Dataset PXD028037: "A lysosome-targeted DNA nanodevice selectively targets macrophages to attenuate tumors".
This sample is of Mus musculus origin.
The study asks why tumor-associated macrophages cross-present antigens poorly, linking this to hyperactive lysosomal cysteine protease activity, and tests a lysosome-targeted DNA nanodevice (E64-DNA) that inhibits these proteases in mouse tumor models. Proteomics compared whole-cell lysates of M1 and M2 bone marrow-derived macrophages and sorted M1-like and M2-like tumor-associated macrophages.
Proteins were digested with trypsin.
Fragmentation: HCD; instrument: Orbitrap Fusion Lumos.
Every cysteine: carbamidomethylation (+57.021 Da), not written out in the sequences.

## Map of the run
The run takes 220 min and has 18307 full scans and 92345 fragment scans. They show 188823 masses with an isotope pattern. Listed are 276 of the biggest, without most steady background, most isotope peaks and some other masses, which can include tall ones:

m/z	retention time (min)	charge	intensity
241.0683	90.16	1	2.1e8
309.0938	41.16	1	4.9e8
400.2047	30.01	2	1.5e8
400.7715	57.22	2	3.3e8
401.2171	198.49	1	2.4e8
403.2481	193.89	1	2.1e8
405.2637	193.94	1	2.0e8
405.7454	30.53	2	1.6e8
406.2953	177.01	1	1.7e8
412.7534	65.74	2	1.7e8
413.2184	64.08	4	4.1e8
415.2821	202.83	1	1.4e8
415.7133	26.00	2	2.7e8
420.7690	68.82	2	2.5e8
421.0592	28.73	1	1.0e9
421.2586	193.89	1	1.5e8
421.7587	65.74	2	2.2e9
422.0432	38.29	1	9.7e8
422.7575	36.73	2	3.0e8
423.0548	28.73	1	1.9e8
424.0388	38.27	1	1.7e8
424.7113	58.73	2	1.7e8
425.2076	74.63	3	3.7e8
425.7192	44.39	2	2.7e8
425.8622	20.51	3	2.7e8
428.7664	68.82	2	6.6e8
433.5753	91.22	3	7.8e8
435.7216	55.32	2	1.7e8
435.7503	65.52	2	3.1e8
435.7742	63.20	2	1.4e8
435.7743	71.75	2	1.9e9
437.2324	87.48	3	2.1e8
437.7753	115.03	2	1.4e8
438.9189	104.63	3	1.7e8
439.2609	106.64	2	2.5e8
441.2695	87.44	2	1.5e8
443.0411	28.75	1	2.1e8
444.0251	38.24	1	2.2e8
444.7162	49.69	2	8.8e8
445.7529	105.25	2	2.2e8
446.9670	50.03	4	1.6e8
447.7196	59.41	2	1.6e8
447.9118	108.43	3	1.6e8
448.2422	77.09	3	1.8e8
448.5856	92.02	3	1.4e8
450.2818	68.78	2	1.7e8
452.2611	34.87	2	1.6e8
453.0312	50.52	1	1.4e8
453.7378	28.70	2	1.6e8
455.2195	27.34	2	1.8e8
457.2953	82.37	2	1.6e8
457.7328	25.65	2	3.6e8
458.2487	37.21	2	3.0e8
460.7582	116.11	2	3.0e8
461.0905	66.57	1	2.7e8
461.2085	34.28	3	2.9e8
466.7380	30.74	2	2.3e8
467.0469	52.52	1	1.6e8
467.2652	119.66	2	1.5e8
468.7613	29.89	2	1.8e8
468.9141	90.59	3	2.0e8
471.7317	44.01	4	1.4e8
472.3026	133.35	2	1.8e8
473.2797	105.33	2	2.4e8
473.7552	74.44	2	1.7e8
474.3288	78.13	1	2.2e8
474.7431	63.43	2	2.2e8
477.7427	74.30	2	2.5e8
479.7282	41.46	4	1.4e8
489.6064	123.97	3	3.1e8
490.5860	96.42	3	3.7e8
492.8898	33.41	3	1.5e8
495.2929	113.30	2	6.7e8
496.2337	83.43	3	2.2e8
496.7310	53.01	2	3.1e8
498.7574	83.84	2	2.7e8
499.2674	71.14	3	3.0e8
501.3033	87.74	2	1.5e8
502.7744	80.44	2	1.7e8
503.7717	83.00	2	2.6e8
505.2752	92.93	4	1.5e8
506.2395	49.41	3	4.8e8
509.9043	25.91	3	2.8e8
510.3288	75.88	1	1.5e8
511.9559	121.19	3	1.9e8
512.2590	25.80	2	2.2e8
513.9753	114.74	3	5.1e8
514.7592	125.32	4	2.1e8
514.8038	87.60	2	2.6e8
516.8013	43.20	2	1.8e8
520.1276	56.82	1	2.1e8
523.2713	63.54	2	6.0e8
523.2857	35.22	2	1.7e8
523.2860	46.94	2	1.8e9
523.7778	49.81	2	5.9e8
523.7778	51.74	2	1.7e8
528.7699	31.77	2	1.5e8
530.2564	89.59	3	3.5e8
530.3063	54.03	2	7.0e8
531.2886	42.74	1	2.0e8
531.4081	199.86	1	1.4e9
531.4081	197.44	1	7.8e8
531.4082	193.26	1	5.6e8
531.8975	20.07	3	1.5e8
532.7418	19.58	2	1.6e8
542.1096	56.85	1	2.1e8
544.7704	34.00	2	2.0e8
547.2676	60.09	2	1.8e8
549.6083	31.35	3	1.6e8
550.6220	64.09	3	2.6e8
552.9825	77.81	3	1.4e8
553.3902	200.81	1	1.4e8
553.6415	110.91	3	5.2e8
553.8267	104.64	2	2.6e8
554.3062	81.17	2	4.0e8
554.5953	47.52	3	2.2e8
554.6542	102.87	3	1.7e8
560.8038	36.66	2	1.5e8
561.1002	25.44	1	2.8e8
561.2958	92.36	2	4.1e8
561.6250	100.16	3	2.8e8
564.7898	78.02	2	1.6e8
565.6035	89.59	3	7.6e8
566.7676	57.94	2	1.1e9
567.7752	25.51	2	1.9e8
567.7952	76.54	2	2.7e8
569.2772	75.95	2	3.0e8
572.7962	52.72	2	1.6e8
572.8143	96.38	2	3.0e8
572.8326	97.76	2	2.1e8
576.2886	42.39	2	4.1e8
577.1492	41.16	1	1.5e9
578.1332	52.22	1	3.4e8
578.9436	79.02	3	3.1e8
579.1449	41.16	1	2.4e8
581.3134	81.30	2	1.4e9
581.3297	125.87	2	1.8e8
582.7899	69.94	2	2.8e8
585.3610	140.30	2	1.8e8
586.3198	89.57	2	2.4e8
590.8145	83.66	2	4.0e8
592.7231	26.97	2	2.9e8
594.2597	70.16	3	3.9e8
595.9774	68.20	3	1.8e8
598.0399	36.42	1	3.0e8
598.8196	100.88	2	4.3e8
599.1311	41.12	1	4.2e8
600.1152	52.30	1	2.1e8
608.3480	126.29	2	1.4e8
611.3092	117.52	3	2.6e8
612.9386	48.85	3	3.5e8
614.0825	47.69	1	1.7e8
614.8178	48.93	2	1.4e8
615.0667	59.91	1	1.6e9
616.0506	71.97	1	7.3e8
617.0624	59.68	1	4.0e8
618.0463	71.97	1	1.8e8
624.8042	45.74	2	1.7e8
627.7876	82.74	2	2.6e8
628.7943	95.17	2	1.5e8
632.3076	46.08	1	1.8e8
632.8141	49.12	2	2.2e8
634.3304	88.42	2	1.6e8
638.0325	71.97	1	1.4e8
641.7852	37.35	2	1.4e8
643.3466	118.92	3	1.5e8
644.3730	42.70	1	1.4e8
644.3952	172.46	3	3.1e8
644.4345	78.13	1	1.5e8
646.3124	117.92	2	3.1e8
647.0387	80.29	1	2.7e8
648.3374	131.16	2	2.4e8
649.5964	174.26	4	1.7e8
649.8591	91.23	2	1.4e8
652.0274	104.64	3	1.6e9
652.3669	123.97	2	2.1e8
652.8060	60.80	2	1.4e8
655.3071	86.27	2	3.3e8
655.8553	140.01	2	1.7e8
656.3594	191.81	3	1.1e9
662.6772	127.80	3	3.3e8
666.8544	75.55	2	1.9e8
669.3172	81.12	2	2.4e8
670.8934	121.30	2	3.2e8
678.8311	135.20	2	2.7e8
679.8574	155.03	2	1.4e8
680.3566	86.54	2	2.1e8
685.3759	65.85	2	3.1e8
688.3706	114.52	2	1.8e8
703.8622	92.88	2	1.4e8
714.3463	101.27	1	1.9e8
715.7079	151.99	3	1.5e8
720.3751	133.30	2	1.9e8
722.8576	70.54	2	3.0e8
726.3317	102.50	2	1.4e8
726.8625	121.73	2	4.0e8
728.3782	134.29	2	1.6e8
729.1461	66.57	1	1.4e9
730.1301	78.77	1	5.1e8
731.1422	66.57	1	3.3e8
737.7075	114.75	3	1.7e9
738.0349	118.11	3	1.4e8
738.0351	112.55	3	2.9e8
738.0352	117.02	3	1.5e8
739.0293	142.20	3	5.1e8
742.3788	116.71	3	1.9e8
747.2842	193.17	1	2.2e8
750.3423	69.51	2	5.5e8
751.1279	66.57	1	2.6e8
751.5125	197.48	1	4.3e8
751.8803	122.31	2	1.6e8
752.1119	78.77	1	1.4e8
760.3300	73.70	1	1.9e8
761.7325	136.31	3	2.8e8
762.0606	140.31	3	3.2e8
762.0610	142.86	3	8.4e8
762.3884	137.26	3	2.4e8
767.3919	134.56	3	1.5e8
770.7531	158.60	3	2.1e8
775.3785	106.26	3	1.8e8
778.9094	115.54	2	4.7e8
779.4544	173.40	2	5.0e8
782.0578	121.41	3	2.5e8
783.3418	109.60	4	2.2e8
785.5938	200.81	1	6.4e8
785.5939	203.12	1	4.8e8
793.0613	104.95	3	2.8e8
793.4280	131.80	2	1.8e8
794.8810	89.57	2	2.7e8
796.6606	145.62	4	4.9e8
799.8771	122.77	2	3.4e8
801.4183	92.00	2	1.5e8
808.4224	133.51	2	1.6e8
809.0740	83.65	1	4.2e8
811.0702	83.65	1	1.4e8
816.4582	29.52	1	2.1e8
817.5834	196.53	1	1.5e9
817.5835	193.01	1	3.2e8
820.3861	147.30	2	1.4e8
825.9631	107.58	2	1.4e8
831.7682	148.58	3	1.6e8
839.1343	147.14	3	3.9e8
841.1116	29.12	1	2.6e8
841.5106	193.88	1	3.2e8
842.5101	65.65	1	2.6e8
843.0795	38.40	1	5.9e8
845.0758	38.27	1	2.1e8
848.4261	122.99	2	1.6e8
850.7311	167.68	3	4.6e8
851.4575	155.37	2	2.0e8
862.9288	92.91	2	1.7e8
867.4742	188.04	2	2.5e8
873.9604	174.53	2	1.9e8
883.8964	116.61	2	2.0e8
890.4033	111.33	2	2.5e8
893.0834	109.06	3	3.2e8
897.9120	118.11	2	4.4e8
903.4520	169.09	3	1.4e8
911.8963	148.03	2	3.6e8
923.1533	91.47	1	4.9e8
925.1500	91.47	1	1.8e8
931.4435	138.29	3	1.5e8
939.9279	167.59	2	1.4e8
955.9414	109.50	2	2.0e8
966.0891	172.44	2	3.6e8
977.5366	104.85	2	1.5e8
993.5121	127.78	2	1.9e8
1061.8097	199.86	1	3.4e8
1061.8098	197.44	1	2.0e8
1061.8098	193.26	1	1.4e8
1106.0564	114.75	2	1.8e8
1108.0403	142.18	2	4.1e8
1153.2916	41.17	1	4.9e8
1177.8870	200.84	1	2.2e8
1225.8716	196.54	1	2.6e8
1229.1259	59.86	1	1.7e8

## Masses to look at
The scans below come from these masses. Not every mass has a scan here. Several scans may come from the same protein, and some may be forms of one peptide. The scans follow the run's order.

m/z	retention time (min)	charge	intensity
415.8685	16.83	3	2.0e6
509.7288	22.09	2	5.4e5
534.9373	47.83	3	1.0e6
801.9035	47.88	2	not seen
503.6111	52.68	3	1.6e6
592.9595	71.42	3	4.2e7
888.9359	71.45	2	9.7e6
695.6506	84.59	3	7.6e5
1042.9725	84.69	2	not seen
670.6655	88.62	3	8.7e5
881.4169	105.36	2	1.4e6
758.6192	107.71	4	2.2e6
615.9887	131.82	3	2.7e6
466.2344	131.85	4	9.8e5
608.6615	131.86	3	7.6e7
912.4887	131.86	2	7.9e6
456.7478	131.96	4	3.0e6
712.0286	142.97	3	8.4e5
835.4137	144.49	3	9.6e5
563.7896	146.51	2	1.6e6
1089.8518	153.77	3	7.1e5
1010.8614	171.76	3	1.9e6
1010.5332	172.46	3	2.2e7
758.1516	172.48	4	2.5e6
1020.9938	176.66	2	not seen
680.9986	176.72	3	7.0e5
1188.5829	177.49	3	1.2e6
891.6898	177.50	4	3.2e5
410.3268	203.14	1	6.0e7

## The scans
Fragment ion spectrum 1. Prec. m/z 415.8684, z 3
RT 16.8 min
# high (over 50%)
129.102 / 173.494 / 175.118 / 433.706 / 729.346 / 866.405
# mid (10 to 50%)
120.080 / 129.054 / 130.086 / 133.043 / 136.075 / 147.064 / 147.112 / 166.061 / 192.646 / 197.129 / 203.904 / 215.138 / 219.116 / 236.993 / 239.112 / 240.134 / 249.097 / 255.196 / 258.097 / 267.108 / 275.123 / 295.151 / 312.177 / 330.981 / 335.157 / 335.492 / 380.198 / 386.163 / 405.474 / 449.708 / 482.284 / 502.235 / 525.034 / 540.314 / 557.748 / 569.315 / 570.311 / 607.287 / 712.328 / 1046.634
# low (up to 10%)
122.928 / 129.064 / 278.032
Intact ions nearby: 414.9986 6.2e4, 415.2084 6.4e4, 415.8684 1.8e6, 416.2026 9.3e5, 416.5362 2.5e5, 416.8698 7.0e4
Top candidate: IEHHCSGLHR
Confidence: 0.99
Protein: Golgi apparatus protein 1 (Glg1, Q61543)
Identified fragments: immonium C(cam) at 133.04, y1 at 175.12, a2 at 215.14, int. EH-CO at 239.11, int. EH-H2O at 249.10, int. EH at 267.11, int. HH at 275.12, y2-NH3 at 295.15, y2 at 312.18, y8+++ at 335.16, y8+++ 13C at 335.49, y7++ at 433.71, y4 at 482.28, y8++ at 502.24, y9-H2O++ at 557.75, y5 at 569.32, y6 at 729.35, y7 at 866.41

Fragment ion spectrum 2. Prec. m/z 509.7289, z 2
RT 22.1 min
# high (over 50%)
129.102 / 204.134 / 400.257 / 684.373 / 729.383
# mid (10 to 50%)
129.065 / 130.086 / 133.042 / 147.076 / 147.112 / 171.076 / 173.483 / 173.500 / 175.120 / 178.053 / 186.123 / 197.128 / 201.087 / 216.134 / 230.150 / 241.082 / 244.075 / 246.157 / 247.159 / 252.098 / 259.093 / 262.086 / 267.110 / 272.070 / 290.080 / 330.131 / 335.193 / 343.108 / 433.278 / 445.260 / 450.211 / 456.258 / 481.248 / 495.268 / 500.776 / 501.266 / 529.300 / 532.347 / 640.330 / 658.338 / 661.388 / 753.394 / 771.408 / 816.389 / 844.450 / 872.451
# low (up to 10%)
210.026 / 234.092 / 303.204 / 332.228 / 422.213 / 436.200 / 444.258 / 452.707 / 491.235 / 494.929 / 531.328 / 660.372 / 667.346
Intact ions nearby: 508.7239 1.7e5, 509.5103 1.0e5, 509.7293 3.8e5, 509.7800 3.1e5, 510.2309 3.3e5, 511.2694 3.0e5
Top candidate: ECAEEPVGK
Confidence: 0.99
Protein: Golgi apparatus protein 1 (Glg1, Q61543)
Identified fragments: y1-H2O at 129.10, y1-NH3 at 130.09, immonium C(cam) at 133.04, y1 at 147.11, y2-H2O at 186.12, y2 at 204.13, a2 at 262.09, b2-H2O at 272.07, b2 at 290.08, y3 at 303.20, int. AEE at 330.13, b3-H2O at 343.11, y4 at 400.26, y8-H2O++ at 436.20, y5 at 529.30, y6-H2O at 640.33, y6 at 658.34, y7 at 729.38
Looks chimeric with: RAEVLDSTK, 2+, precursor 509.78. Ions: y3 at 335.19, b4 at 456.26, b6 at 684.37, b8 at 872.45

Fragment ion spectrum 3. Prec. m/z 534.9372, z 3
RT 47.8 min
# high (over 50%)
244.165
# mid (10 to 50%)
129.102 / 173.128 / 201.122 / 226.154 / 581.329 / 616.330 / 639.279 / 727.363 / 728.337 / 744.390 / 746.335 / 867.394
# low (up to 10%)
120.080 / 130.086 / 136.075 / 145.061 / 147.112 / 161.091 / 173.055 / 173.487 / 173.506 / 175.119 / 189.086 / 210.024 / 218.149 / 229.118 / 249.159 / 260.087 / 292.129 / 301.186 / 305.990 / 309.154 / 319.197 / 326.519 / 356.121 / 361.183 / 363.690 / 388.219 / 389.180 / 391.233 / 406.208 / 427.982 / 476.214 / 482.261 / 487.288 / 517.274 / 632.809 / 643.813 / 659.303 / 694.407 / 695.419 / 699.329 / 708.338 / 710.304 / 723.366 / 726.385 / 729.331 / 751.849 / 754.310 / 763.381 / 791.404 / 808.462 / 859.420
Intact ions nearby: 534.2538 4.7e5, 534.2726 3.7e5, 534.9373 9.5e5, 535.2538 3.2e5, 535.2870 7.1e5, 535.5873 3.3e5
Top candidate: GGDKATESLQEVSGPK
Confidence: 0.99
Protein: Oxidation resistance protein 1 (Oxr1, Q4KMM3)
Identified fragments: y1-H2O at 129.10, y1-NH3 at 130.09, int. SG at 145.06, y1 at 147.11, int. GD at 173.06, int. SL-CO at 173.13, int. SL at 201.12, y2-H2O at 226.15, int. EV at 229.12, y2 at 244.17, y3 at 301.19, y7-H2O++ at 363.69, y4 at 388.22, y5 at 487.29, y6 at 616.33, b7 at 659.30, y7-H2O at 726.39, y7-NH3 at 727.36, y7 at 744.39, b8 at 746.34, b9 at 859.42

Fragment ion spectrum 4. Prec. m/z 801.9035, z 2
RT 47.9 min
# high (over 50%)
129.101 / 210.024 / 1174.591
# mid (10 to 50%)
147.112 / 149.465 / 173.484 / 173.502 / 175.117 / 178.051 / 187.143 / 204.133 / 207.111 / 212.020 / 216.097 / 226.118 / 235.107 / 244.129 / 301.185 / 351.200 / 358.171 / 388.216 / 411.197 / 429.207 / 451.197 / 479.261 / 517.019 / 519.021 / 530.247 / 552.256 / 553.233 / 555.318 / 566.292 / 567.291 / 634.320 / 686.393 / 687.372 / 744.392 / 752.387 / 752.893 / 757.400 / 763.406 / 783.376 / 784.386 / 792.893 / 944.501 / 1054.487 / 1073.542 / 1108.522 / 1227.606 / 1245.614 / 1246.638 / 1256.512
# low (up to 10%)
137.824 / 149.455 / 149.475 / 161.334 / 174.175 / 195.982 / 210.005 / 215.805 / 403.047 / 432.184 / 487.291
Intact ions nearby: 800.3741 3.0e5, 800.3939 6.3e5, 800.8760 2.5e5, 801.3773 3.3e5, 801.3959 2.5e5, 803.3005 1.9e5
The same neutral mass as scan 3, at another charge and at about the same time. Shared peaks include scan 3's y1, y3, y4, y5 and y7.
Top candidate: GGDKATESLQEVSGPK
Confidence: 0.99
Protein: Oxidation resistance protein 1 (Oxr1, Q4KMM3)
Identified fragments: y1-H2O at 129.10, y1 at 147.11, int. VSG-H2O at 226.12, int. VSG at 244.13, y3 at 301.19, b4 at 358.17, y4 at 388.22, b5-H2O at 411.20, b5 at 429.21, y5 at 487.29, b6 at 530.25, y13++ at 687.37, y7 at 744.39, precursor-H2O++ at 792.89, y9 at 944.50, y10 at 1073.54, y11 at 1174.59, y12-H2O at 1227.61, y12 at 1245.61

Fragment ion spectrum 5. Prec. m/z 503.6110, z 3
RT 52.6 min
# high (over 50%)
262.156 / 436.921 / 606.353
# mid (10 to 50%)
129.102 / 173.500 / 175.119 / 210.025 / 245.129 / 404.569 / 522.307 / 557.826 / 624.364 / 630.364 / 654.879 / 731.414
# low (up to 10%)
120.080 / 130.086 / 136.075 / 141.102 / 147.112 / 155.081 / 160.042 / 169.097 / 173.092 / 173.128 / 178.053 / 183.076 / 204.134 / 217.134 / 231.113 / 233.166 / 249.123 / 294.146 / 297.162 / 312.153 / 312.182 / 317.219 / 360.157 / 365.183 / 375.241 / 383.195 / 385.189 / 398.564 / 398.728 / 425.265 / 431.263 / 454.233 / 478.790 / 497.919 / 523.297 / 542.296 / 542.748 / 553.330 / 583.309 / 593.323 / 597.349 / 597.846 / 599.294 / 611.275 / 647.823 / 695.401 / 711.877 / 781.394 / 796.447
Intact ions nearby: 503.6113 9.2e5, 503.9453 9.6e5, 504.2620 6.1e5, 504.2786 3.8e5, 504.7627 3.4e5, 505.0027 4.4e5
Top candidate: EAPPASTVSGIRPAR
Confidence: 0.90
Protein: Oxidation resistance protein 1 (Oxr1, Q4KMM3)
Identified fragments: a2 at 173.09, y1 at 175.12, b2-H2O at 183.08, y12+++ at 404.57, y13+++ at 436.92, int. PPAST at 454.23, y9++ at 478.79, y10++ at 522.31, y11++ at 557.83, y12-H2O++ at 597.35, y12-H2O++ 13C at 597.85, y12++ at 606.35, y13++ at 654.88
Looks chimeric with: EFTAQNLGK, 2+, precursor 504.26. Ions: y2 at 204.13, y3 at 317.22, y4 at 431.26, y6 at 630.36, y7 at 731.41

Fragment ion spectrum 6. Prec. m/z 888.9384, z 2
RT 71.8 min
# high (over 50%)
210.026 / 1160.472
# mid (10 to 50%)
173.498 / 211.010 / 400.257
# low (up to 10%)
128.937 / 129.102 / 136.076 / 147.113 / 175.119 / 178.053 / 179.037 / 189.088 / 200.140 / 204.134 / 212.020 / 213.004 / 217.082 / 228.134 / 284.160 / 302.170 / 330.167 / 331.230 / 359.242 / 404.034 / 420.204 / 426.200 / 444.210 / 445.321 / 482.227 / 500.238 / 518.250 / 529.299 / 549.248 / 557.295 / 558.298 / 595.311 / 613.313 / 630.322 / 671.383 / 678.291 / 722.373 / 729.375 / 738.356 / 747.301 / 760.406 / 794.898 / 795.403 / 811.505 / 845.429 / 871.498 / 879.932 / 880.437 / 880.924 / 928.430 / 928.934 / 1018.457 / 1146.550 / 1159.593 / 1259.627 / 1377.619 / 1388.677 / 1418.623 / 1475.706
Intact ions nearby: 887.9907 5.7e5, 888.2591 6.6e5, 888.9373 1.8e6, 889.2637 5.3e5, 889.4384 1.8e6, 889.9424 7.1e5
Compared with scan 2, this peptide measures about 758.42 Da heavier. Shared peaks include scan 2's y1, y2, y4, y5 and y7.
Top candidate: STISEIKECAEEPVGK
Confidence: 0.99
Protein: Golgi apparatus protein 1 (Glg1, Q61543)
Identified fragments: y1-H2O at 129.10, y1 at 147.11, b2 at 189.09, y2 at 204.13, b3-H2O at 284.16, b3 at 302.17, int. ISE at 330.17, y4 at 400.26, b5-H2O at 500.24, b5 at 518.25, y5 at 529.30, b6-H2O at 613.31, y11++ at 630.32, y7 at 729.38, y13++ at 738.36, y14++ at 794.90, y14++ 13C at 795.40, y15++ at 845.43, precursor-H2O++ at 879.93, precursor-NH3++ at 880.44, y9 at 1018.46, y10 at 1146.55, y11 at 1259.63, b12 at 1377.62, y12 at 1388.68, y13 at 1475.71

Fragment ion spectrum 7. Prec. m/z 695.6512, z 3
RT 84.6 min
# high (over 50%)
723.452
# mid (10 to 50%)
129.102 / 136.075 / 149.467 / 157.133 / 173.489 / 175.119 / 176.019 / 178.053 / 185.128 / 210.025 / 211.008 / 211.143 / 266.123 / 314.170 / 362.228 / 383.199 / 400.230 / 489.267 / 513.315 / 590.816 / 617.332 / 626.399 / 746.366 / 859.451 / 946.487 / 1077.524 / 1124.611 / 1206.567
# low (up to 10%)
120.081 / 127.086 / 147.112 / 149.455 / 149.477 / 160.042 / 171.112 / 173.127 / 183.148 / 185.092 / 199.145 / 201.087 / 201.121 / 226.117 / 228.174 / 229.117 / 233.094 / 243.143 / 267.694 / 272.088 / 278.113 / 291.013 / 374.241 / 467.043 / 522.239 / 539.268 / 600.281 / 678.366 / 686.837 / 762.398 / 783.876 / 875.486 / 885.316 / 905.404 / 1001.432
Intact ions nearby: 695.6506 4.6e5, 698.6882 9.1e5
Top candidate: GPAGNDDEESSDSTPLLPGAR
Confidence: 0.90
Protein: Sialin (Slc17a5, Q8BN82)
Identified fragments: a2 at 127.09, y1 at 175.12, b3 at 226.12, y7++ at 362.23, y4-NH3 at 383.20, y4 at 400.23, y5 at 513.32, y6 at 626.40, y7 at 723.45, b9 at 885.32

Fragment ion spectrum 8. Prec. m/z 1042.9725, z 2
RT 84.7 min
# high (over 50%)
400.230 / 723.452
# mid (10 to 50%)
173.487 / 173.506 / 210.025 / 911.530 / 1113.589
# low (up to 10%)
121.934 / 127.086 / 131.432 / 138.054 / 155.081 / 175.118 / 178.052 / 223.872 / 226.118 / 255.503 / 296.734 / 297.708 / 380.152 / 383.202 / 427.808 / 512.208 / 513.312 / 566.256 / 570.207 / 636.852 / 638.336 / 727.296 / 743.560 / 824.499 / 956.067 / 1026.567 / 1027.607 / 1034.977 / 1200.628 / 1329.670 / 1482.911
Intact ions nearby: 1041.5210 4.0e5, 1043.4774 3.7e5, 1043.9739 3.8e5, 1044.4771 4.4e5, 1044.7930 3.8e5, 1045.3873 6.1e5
The same neutral mass as scan 7, at another charge and at about the same time. Recurring here: that scan's b3, y1, y4, y5 and y7.
Top candidate: GPAGNDDEESSDSTPLLPGAR
Confidence: 0.99
Protein: Sialin (Slc17a5, Q8BN82)
Identified fragments: a2 at 127.09, b2 at 155.08, y1 at 175.12, b3 at 226.12, b5-NH3 at 380.15, y4-NH3 at 383.20, y4 at 400.23, b6 at 512.21, y5 at 513.31, y7 at 723.45, y8 at 824.50, y9 at 911.53, y10 at 1026.57, y11 at 1113.59, y12 at 1200.63, y13 at 1329.67

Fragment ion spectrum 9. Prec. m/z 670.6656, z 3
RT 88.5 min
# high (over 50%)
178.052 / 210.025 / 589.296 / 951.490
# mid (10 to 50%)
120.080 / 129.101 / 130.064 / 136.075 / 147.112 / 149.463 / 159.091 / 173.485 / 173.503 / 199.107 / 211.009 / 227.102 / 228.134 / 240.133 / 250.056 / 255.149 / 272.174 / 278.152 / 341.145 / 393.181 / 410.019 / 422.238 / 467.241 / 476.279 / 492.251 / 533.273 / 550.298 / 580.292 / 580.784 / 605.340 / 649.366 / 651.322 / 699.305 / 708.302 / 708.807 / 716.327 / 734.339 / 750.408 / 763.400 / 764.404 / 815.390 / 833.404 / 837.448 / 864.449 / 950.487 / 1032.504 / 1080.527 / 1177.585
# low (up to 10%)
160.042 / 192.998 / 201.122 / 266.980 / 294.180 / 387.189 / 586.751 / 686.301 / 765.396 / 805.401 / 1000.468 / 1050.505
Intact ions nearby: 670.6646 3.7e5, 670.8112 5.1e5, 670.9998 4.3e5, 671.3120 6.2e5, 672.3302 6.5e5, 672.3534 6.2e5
Top candidate: EKEEFAVPENSTVQQFK
Confidence: 0.99
Protein: Ubiquilin-2 (Ubqln2, Q9QZM0)
Identified fragments: immonium F at 120.08, y1-H2O at 129.10, y1 at 147.11, b2-H2O at 240.13, y2 at 294.18, int. PEN at 341.15, b3 at 387.19, y3 at 422.24, y8-H2O++ at 467.24, y4-NH3 at 533.27, y4 at 550.30, y10-H2O++ at 580.29, y10-NH3++ at 580.78, y10++ at 589.30, y5 at 649.37, b6-H2O at 716.33, b6 at 734.34, y6 at 750.41, b7-H2O at 815.39, b7 at 833.40, y7 at 837.45, y8 at 951.49, y9 at 1080.53, y10 at 1177.59

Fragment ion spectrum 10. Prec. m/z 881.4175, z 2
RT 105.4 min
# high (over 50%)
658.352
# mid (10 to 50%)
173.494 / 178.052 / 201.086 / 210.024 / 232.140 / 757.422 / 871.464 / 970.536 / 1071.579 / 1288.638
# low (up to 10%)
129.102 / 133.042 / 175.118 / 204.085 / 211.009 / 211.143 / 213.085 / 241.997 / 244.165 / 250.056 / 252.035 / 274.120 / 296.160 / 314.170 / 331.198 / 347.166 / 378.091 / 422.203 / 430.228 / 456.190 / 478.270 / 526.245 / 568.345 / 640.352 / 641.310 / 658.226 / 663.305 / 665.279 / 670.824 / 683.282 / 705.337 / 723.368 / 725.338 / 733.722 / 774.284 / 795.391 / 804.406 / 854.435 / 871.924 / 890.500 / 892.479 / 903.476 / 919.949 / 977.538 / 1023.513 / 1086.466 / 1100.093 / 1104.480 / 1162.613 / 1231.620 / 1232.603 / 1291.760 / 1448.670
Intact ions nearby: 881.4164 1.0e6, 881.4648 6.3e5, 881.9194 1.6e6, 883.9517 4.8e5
Top candidate: EALCGCTVNVPTLDGR
Confidence: 0.99
Protein: DnaJ homolog subfamily B member 1 (Dnajb1, Q9QYJ3)
Identified fragments: immonium C(cam) at 133.04, y1 at 175.12, b2 at 201.09, y2 at 232.14, int. LC at 274.12, b3-H2O at 296.16, b3 at 314.17, y3 at 347.17, int. CGC at 378.09, b4-H2O at 456.19, y6-H2O at 640.35, y6 at 658.35, y7 at 757.42, b7-H2O at 774.28, y8-NH3 at 854.44, y8 at 871.46, y9 at 970.54, y10 at 1071.58, b10-H2O at 1086.47, b10 at 1104.48, y11 at 1231.62, y12 at 1288.64, y13 at 1448.67

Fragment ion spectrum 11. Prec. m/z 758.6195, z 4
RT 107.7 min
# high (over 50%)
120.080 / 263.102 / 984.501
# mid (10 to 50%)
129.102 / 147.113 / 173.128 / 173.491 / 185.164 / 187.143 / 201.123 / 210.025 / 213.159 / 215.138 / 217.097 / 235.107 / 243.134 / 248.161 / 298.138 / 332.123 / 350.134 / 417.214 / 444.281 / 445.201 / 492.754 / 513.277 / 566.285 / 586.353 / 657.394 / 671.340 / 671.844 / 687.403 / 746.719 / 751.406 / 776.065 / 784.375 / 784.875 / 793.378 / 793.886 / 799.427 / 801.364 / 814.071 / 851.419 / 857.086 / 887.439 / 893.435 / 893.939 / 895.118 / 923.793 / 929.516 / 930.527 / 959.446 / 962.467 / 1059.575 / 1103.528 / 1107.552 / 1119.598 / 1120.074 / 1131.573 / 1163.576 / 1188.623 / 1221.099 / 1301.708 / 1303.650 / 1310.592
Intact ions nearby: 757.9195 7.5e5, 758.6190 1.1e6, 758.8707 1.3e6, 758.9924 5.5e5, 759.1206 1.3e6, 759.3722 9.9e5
Top candidate: FDSLEDSPEEREPLQKFPDDVNPVTK
Confidence: 0.99
Protein: Succinate dehydrogenase assembly factor 4, mitochondrial (Sdhaf4, Q8BTE0)
Identified fragments: immonium F at 120.08, y1-H2O at 129.10, y1 at 147.11, int. SL-CO at 173.13, int. SL at 201.12, int. LE-CO at 215.14, a2 at 235.11, int. LE at 243.13, y2 at 248.16, b2 at 263.10, b3-H2O at 332.12, b3 at 350.13, y4 at 444.28, y9++ at 492.75, y10++ at 566.29, y6 at 657.39, y23++++ at 671.34, y19+++ at 746.72, y14++ at 799.43, y21+++ at 814.07, y22+++ at 857.09, y8 at 887.44, y24+++ at 923.79, y9 at 984.50, y10 at 1131.57

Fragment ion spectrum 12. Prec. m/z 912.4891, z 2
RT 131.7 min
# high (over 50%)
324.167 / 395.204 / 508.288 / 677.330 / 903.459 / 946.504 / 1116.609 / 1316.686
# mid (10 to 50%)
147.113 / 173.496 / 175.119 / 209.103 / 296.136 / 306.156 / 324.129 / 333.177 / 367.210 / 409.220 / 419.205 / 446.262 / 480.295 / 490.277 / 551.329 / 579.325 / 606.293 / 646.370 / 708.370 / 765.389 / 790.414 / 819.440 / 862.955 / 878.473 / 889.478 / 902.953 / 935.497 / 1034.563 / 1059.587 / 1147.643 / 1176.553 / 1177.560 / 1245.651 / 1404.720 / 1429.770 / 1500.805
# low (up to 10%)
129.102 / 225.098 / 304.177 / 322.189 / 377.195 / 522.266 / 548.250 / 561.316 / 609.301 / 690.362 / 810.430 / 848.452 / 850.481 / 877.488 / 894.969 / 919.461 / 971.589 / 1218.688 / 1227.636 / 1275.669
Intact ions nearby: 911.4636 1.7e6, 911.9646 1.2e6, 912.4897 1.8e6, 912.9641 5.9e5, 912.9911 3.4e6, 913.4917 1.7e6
Top candidate: VSHALAEGLGVIACIGEK
Confidence: 0.99
Protein: Triosephosphate isomerase (Tpi1, P17751)
Identified fragments: y1-H2O at 129.10, y1 at 147.11, int. HA at 209.10, int. SH at 225.10, int. SHA at 296.14, b3-H2O at 306.16, int. HAL at 322.19, b3 at 324.17, y3 at 333.18, a4 at 367.21, b4-H2O at 377.20, b4 at 395.20, int. SHAL at 409.22, y4 at 446.26, a5 at 480.30, b5-H2O at 490.28, b5 at 508.29, a6 at 551.33, b6-H2O at 561.32, b6 at 579.33, y5 at 606.29, y6 at 677.33, b7-H2O at 690.36, b7 at 708.37, b8 at 765.39, y7 at 790.41, y16-H2O++ at 810.43, y16++ at 819.44, a9 at 850.48, y17++ at 862.96, b9 at 878.47, y8 at 889.48, b10 at 935.50, y9 at 946.50, b11 at 1034.56, y10 at 1059.59, y11 at 1116.61, b12 at 1147.64, b13 at 1218.69, y12-H2O at 1227.64, y12 at 1245.65, y13 at 1316.69, y14 at 1429.77, y15 at 1500.81
Looks chimeric with: RFDEILEASDGIMVAR, 2+, precursor 911.46. Ions: y1 at 175.12, b2 at 304.18, b3 at 419.21, b4 at 548.25, y6 at 646.37, b7 at 903.46, b10 at 1176.55

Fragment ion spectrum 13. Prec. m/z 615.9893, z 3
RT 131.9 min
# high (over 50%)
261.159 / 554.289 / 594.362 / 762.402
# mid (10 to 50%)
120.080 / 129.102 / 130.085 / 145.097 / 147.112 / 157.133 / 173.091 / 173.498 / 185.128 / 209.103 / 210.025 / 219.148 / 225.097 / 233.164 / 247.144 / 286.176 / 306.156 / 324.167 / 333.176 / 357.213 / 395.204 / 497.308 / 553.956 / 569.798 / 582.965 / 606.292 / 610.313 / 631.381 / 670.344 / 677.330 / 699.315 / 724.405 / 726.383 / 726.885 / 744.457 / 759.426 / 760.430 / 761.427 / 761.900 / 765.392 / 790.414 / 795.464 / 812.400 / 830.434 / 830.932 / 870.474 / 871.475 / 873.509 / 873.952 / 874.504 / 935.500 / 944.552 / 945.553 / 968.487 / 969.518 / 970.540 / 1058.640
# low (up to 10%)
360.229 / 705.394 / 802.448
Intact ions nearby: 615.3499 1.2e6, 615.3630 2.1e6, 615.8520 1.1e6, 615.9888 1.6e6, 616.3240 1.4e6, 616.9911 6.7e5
Top candidate: no confident match

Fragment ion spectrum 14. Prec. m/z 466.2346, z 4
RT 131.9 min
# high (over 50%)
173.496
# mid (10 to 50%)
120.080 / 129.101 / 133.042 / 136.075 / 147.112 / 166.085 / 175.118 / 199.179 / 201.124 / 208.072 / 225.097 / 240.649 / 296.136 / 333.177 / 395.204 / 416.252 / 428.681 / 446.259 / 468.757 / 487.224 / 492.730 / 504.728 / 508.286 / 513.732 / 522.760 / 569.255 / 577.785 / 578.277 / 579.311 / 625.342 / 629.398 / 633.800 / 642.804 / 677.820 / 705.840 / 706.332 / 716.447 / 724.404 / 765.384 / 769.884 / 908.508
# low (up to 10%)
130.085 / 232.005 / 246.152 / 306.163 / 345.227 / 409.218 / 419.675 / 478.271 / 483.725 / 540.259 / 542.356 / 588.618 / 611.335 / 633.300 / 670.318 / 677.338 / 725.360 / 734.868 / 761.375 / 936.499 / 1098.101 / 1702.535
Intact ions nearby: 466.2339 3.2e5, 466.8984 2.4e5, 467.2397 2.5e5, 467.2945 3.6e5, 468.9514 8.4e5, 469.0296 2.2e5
Top candidate: unknown

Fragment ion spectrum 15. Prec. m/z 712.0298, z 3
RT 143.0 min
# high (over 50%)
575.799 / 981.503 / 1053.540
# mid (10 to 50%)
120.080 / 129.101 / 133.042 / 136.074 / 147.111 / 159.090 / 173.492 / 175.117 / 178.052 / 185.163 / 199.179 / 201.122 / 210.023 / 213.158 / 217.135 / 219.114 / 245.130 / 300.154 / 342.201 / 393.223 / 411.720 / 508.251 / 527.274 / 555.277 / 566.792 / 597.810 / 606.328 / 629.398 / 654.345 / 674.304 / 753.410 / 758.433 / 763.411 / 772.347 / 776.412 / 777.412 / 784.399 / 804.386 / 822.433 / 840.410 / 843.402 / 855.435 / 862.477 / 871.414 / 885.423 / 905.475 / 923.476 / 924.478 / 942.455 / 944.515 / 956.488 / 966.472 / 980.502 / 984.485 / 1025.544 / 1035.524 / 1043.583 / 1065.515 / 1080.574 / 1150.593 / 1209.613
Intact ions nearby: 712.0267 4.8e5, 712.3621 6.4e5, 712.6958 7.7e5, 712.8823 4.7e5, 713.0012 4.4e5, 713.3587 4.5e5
Top candidate: VPAGTEVVCAPPTAYIDFAR
Confidence: 0.99
Protein: Triosephosphate isomerase (Tpi1, P17751)
Identified fragments: immonium F at 120.08, immonium C(cam) at 133.04, immonium Y at 136.07, y1 at 175.12, y3 at 393.22, y4 at 508.25, y9++ at 527.27, b6 at 555.28, y10-H2O++ at 566.79, y10++ at 575.80, b7 at 654.35, b8 at 753.41, y6 at 784.40, y7 at 855.44, y8 at 956.49, b10-H2O at 966.47, b10 at 984.49, y9-H2O at 1035.52, y9 at 1053.54, y10 at 1150.59

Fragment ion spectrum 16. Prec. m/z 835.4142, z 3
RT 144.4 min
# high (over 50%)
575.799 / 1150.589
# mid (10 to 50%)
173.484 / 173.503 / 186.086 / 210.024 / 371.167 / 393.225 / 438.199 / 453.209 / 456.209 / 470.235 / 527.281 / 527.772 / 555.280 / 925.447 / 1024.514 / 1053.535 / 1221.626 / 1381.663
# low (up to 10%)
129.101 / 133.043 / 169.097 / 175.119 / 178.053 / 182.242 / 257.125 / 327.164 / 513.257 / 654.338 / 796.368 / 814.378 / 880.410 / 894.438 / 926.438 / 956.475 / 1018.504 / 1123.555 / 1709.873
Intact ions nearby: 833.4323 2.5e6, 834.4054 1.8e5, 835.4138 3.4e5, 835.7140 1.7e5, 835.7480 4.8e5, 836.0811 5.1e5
Compared with scan 15, the neutral mass is about 370.15 Da heavier. Shared peaks include scan 15's y1, y3, y8, y9, y9++, y10 and y10++. Shifted by that mass: that scan's b6 to 925.45 (b10 here), b7 to 1024.51 (b11 here), b8 to 1123.56 (b12 here).
Top candidate: NAANVPAGTEVVCAPPTAYIDFAR
Confidence: 0.99
Protein: Triosephosphate isomerase (Tpi1, P17751)
Identified fragments: immonium C(cam) at 133.04, int. PA at 169.10, y1 at 175.12, b2 at 186.09, b3 at 257.13, int. PAGT at 327.16, b4 at 371.17, y3 at 393.23, b5-NH3 at 453.21, int. PAGTE at 456.21, b5 at 470.24, y9++ at 527.28, int. PAGTEV at 555.28, y10++ at 575.80, b10 at 925.45, y8 at 956.48, b11 at 1024.51, y9 at 1053.54, b12 at 1123.56, y10 at 1150.59, y11 at 1221.63, y12 at 1381.66

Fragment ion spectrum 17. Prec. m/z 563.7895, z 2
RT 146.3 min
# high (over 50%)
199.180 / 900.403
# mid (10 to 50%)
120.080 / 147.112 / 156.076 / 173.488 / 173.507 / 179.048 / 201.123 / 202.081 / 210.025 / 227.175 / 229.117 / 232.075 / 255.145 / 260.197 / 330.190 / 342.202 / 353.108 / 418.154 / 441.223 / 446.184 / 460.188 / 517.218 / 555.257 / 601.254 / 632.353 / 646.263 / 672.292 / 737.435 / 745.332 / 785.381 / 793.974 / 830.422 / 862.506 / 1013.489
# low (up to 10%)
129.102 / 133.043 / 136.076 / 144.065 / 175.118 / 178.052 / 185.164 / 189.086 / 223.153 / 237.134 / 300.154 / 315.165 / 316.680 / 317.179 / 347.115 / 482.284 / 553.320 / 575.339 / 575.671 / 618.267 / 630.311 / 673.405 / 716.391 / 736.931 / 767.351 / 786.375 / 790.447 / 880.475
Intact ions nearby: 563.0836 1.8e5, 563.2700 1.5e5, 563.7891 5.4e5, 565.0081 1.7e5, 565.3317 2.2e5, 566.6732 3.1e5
Top candidate: no confident match

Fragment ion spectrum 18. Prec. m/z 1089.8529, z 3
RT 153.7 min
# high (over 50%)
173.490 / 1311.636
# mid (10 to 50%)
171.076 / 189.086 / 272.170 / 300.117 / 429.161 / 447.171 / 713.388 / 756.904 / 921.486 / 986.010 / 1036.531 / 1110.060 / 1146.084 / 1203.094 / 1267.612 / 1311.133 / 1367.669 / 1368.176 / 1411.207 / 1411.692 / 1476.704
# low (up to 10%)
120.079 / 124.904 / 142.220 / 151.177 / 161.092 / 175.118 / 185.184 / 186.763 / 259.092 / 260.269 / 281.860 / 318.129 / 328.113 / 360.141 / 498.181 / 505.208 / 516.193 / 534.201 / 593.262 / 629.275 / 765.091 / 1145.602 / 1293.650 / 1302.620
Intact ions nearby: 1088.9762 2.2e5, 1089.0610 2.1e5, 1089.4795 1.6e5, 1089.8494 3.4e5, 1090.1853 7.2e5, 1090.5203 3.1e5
Top candidate: STEESLSEDAFTESELSPIREELLSSEPR
Confidence: 0.99
Protein: Oxidation resistance protein 1 (Oxr1, Q4KMM3)
Identified fragments: immonium F at 120.08, a2 at 161.09, b2-H2O at 171.08, y1 at 175.12, b2 at 189.09, int. EE at 259.09, y2 at 272.17, b3-H2O at 300.12, b3 at 318.13, int. TEE at 360.14, b4-H2O at 429.16, b4 at 447.17, b5-H2O at 516.19, b5 at 534.20, b6-H2O at 629.28, y12++ at 713.39, y13++ at 756.90, y16++ at 921.49, y17++ at 986.01, y18++ at 1036.53, y19++ at 1110.06, y21++ at 1203.09, y22++ at 1267.61, y23-NH3++ at 1302.62, y23++ at 1311.13, y23++ 13C at 1311.64, y24++ at 1367.67, y24++ 13C at 1368.18, y25++ at 1411.21

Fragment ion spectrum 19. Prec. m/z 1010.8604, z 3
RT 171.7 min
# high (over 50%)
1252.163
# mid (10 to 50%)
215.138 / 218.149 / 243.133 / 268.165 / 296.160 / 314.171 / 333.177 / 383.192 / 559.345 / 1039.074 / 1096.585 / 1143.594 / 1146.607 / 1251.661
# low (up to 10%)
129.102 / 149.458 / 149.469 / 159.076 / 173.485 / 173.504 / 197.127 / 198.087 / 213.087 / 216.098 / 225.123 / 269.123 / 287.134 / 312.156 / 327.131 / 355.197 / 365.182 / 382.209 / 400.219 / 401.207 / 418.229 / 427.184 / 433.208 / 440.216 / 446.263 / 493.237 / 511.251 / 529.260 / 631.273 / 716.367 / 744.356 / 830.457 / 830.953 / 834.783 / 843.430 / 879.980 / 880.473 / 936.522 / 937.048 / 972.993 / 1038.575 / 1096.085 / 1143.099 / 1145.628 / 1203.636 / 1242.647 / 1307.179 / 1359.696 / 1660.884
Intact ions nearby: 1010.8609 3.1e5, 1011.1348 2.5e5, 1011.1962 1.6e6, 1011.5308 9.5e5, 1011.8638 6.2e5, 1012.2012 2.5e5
Top candidate: ELASQPDVDGFLVGGASLKPEFVDIIN(+0.98)AK
Confidence: 0.99
Protein: Triosephosphate isomerase (Tpi1, P17751)
Identified fragments: y1-H2O at 129.10, int. AS at 159.08, int. SQ-H2O at 198.09, int. PD at 213.09, a2 at 215.14, int. SQ at 216.10, y2 at 218.15, b2-H2O at 225.12, b2 at 243.13, int. ASQ-H2O at 269.12, int. ASQ at 287.13, b3-H2O at 296.16, int. PDV at 312.16, b3 at 314.17, y3 at 333.18, int. KPE at 355.20, b4-H2O at 383.19, int. LASQ at 400.22, b4 at 401.21, int. PDVD at 427.18, int. DGFL at 433.21, int. QPDV at 440.22, y4 at 446.26, b5-H2O at 511.25, b5 at 529.26, y5 at 559.35, int. PDVDGF at 631.27, y16++ at 830.46, y16++ 13C at 830.95, y17++ at 879.98, y18++ at 936.52, y20++ at 1038.58, y20++ 13C at 1039.07, y21++ at 1096.09, y21++ 13C at 1096.59, y22++ at 1145.63, y10 at 1146.61, y24-H2O++ at 1242.65, y24++ at 1251.66, y24++ 13C at 1252.16, y25-NH3++ at 1307.18

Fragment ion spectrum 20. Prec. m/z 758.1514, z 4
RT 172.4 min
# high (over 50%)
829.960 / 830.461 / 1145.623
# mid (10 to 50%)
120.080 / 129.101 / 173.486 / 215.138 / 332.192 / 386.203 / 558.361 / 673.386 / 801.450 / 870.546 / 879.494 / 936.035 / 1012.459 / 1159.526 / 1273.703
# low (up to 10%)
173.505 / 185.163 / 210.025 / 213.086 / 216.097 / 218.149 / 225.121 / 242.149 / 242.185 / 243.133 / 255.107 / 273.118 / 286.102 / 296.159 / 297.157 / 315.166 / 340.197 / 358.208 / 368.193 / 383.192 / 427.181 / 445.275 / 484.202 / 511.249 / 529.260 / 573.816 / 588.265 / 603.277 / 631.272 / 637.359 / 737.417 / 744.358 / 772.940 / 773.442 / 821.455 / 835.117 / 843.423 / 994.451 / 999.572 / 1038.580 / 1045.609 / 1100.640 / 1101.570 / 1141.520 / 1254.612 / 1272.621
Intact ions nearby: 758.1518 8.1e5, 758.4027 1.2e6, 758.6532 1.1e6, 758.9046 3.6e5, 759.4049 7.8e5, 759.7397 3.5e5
Compared with scan 19, this peptide measures about 0.98 Da lighter. Recurring here: scan 19's b2, b5 and y2. Shifted by that mass, divided by the ion's charge: scan 19's y3 to 332.19, y4 to 445.28, y5 to 558.36, y10 to 1145.62, y16++ to 829.96.
Top candidate: ELASQPDVDGFLVGGASLKPEFVDIINAK
Confidence: 0.99
Protein: Triosephosphate isomerase (Tpi1, P17751)
Identified fragments: immonium F at 120.08, y1-H2O at 129.10, int. PD at 213.09, a2 at 215.14, int. SQ at 216.10, y2 at 218.15, b2-H2O at 225.12, int. LK at 242.19, b2 at 243.13, int. GGAS at 273.12, b3-H2O at 296.16, y3-NH3 at 315.17, y3 at 332.19, b4-H2O at 383.19, int. PDVD at 427.18, y4 at 445.28, int. PDVDG at 484.20, b5-H2O at 511.25, b5 at 529.26, y5 at 558.36, int. PEFVD at 588.27, int. PDVDGF at 631.27, y11++ at 637.36, y6 at 673.39, y13++ at 737.42, y14++ at 772.94, y14++ 13C at 773.44, y15++ at 801.45, y16-NH3++ at 821.46, y16++ at 829.96, y16++ 13C at 830.46, y17++ at 879.49, y18++ at 936.04, b10-H2O at 994.45, b10 at 1012.46, b11-H2O at 1141.52, y10 at 1145.62, b11 at 1159.53, b12-H2O at 1254.61, b12 at 1272.62, y11 at 1273.70

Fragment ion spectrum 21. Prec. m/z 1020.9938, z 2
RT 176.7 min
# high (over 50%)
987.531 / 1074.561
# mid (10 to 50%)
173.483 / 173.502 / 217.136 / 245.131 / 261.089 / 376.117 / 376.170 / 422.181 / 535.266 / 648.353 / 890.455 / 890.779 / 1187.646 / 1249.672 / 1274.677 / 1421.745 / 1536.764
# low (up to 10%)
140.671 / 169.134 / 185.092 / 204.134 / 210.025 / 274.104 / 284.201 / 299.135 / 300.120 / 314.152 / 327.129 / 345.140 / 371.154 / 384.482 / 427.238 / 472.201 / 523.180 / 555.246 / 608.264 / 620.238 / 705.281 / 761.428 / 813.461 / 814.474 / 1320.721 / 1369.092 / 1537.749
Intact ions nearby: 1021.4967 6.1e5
Top candidate: MLMEDFSLSPEIILSCR
Confidence: 0.99
Protein: Golgi apparatus protein 1 (Glg1, Q61543)
Identified fragments: int. SP at 185.09, a2 at 217.14, b2 at 245.13, int. ME at 261.09, int. MED at 376.12, b3 at 376.17, y3 at 422.18, y4 at 535.27, b5 at 620.24, y5 at 648.35, y6 at 761.43, y8 at 987.53, y9 at 1074.56, y10 at 1187.65, y11 at 1274.68, y12 at 1421.75, y13 at 1536.76

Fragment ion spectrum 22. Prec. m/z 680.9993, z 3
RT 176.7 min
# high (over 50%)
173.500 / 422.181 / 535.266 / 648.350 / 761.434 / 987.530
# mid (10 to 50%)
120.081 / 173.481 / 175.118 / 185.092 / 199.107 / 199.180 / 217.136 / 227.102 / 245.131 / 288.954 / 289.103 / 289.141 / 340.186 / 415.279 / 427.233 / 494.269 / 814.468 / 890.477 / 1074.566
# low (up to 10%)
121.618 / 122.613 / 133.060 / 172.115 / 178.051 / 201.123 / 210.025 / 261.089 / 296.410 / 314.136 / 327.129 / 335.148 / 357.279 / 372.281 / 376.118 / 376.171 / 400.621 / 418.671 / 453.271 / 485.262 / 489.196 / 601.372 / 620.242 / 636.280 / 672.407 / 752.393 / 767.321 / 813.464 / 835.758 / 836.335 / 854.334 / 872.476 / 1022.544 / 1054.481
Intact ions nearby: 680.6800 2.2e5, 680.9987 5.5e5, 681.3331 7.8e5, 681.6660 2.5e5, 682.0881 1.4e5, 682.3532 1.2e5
The same neutral mass as scan 21, at another charge and at about the same time. Shared peaks include scan 21's b3, b5, y3, y4, y5, y6, y8 and y9.
Top candidate: MLMEDFSLSPEIILSCR
Confidence: 0.99
Protein: Golgi apparatus protein 1 (Glg1, Q61543)
Identified fragments: immonium F at 120.08, y1 at 175.12, int. SP at 185.09, int. PE-CO at 199.11, int. SL at 201.12, a2 at 217.14, int. PE at 227.10, b2 at 245.13, int. ME at 261.09, int. SPE at 314.14, y2 at 335.15, int. PEI at 340.19, int. MED at 376.12, b3 at 376.17, y3 at 422.18, int. PEII at 453.27, y8-H2O++ at 485.26, y8++ at 494.27, y4 at 535.27, b5 at 620.24, y5 at 648.35, y6 at 761.43, b7-H2O at 836.34, b7 at 854.33, y7 at 890.48, y8 at 987.53, y9 at 1074.57

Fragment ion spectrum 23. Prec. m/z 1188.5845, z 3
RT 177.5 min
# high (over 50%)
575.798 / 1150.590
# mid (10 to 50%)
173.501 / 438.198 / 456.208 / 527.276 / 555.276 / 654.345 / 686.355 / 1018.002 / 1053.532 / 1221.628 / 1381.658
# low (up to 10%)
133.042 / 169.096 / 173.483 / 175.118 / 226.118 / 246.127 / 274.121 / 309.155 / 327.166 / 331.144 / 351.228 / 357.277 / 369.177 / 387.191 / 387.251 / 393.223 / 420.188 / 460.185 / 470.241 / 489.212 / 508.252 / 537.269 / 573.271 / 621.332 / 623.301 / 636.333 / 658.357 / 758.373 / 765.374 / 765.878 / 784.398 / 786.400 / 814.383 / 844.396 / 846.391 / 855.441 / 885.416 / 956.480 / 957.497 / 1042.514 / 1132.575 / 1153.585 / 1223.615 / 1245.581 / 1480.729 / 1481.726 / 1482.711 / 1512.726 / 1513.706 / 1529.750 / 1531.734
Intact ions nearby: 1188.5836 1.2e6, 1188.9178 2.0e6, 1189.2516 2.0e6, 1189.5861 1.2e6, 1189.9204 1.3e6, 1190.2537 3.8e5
Compared with scan 16, this peptide measures about 1059.51 Da heavier. The peaks in common include scan 16's y3, y8, y9, y9++, y10, y10++, y11 and y12. Moved by the same mass: scan 16's b2 to 1245.58 (b11 here), b5 to 1529.75 (b14 here).
Top candidate: CLGELICTLNAANVPAGTEVVCAPPTAYIDFAR
Confidence: 0.99
Protein: Triosephosphate isomerase (Tpi1, P17751)
Identified fragments: a1 at 133.04, int. PA at 169.10, y1 at 175.12, int. PAG at 226.12, a2 at 246.13, b2 at 274.12, int. PAGT at 327.17, b3 at 331.14, int. GTEV at 387.19, y3 at 393.22, int. PAGTE at 456.21, b4 at 460.19, int. CTLN at 489.21, y4 at 508.25, y9++ at 527.28, int. PAGTEV at 555.28, b5 at 573.27, y10++ at 575.80, y5 at 621.33, a6 at 658.36, b6 at 686.36, y6 at 784.40, b7 at 846.39, y7 at 855.44, y8 at 956.48, y19++ at 1018.00, b9-H2O at 1042.51, y9 at 1053.53, y10-H2O at 1132.58, y10 at 1150.59, y11 at 1221.63, b11 at 1245.58, y12 at 1381.66, y13 at 1480.73, y13 13C at 1481.73, b14-NH3 at 1512.73, b14 at 1529.75

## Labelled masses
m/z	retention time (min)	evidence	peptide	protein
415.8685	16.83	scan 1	IEHHCSGLHR	Glg1
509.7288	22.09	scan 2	ECAEEPVGK	Glg1
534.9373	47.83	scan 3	GGDKATESLQEVSGPK	Oxr1
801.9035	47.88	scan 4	GGDKATESLQEVSGPK	Oxr1
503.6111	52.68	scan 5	EAPPASTVSGIRPAR	Oxr1
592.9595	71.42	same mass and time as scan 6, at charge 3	STISEIKECAEEPVGK	Glg1
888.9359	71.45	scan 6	STISEIKECAEEPVGK	Glg1
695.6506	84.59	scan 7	GPAGNDDEESSDSTPLLPGAR	Slc17a5
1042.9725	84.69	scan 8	GPAGNDDEESSDSTPLLPGAR	Slc17a5
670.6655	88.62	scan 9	EKEEFAVPENSTVQQFK	Ubqln2
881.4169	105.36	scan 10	EALCGCTVNVPTLDGR	Dnajb1
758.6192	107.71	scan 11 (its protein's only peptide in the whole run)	FDSLEDSPEEREPLQKFPDDVNPVTK	Sdhaf4 (rests on one peptide)
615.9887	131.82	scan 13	not assigned	-
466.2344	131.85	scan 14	not assigned	-
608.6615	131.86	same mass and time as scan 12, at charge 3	VSHALAEGLGVIACIGEK	Tpi1
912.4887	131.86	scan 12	VSHALAEGLGVIACIGEK	Tpi1
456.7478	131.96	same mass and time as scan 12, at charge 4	VSHALAEGLGVIACIGEK	Tpi1
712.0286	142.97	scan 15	VPAGTEVVCAPPTAYIDFAR	Tpi1
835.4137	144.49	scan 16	NAANVPAGTEVVCAPPTAYIDFAR	Tpi1
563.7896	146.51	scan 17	not assigned	-
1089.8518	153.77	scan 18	STEESLSEDAFTESELSPIREELLSSEPR	Oxr1
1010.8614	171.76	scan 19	ELASQPDVDGFLVGGASLKPEFVDIIN(+0.98)AK	Tpi1
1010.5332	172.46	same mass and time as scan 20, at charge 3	ELASQPDVDGFLVGGASLKPEFVDIINAK	Tpi1
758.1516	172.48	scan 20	ELASQPDVDGFLVGGASLKPEFVDIINAK	Tpi1
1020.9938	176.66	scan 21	MLMEDFSLSPEIILSCR	Glg1
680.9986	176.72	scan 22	MLMEDFSLSPEIILSCR	Glg1
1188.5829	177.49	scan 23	CLGELICTLNAANVPAGTEVVCAPPTAYIDFAR	Tpi1
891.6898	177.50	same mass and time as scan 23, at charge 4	CLGELICTLNAANVPAGTEVVCAPPTAYIDFAR	Tpi1
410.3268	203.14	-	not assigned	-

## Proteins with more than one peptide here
- Scans 1, 2, 6, 21 and 22: 4 peptides of Golgi apparatus protein 1 (Glg1, Q61543). These scans cover residues 178-193, 425-441 and 444-453 of its 1175 residues.
- Scans 3, 4, 5 and 18: 3 peptides of Oxidation resistance protein 1 (Oxr1, Q4KMM3). These scans cover residues 184-198, 330-358 and 416-431 of its 866 residues.
- Scans 12, 15, 16, 19, 20 and 23: 5 peptides of Triosephosphate isomerase (Tpi1, P17751). These scans cover residues 21-53, 114-131 and 220-248 of its 249 residues.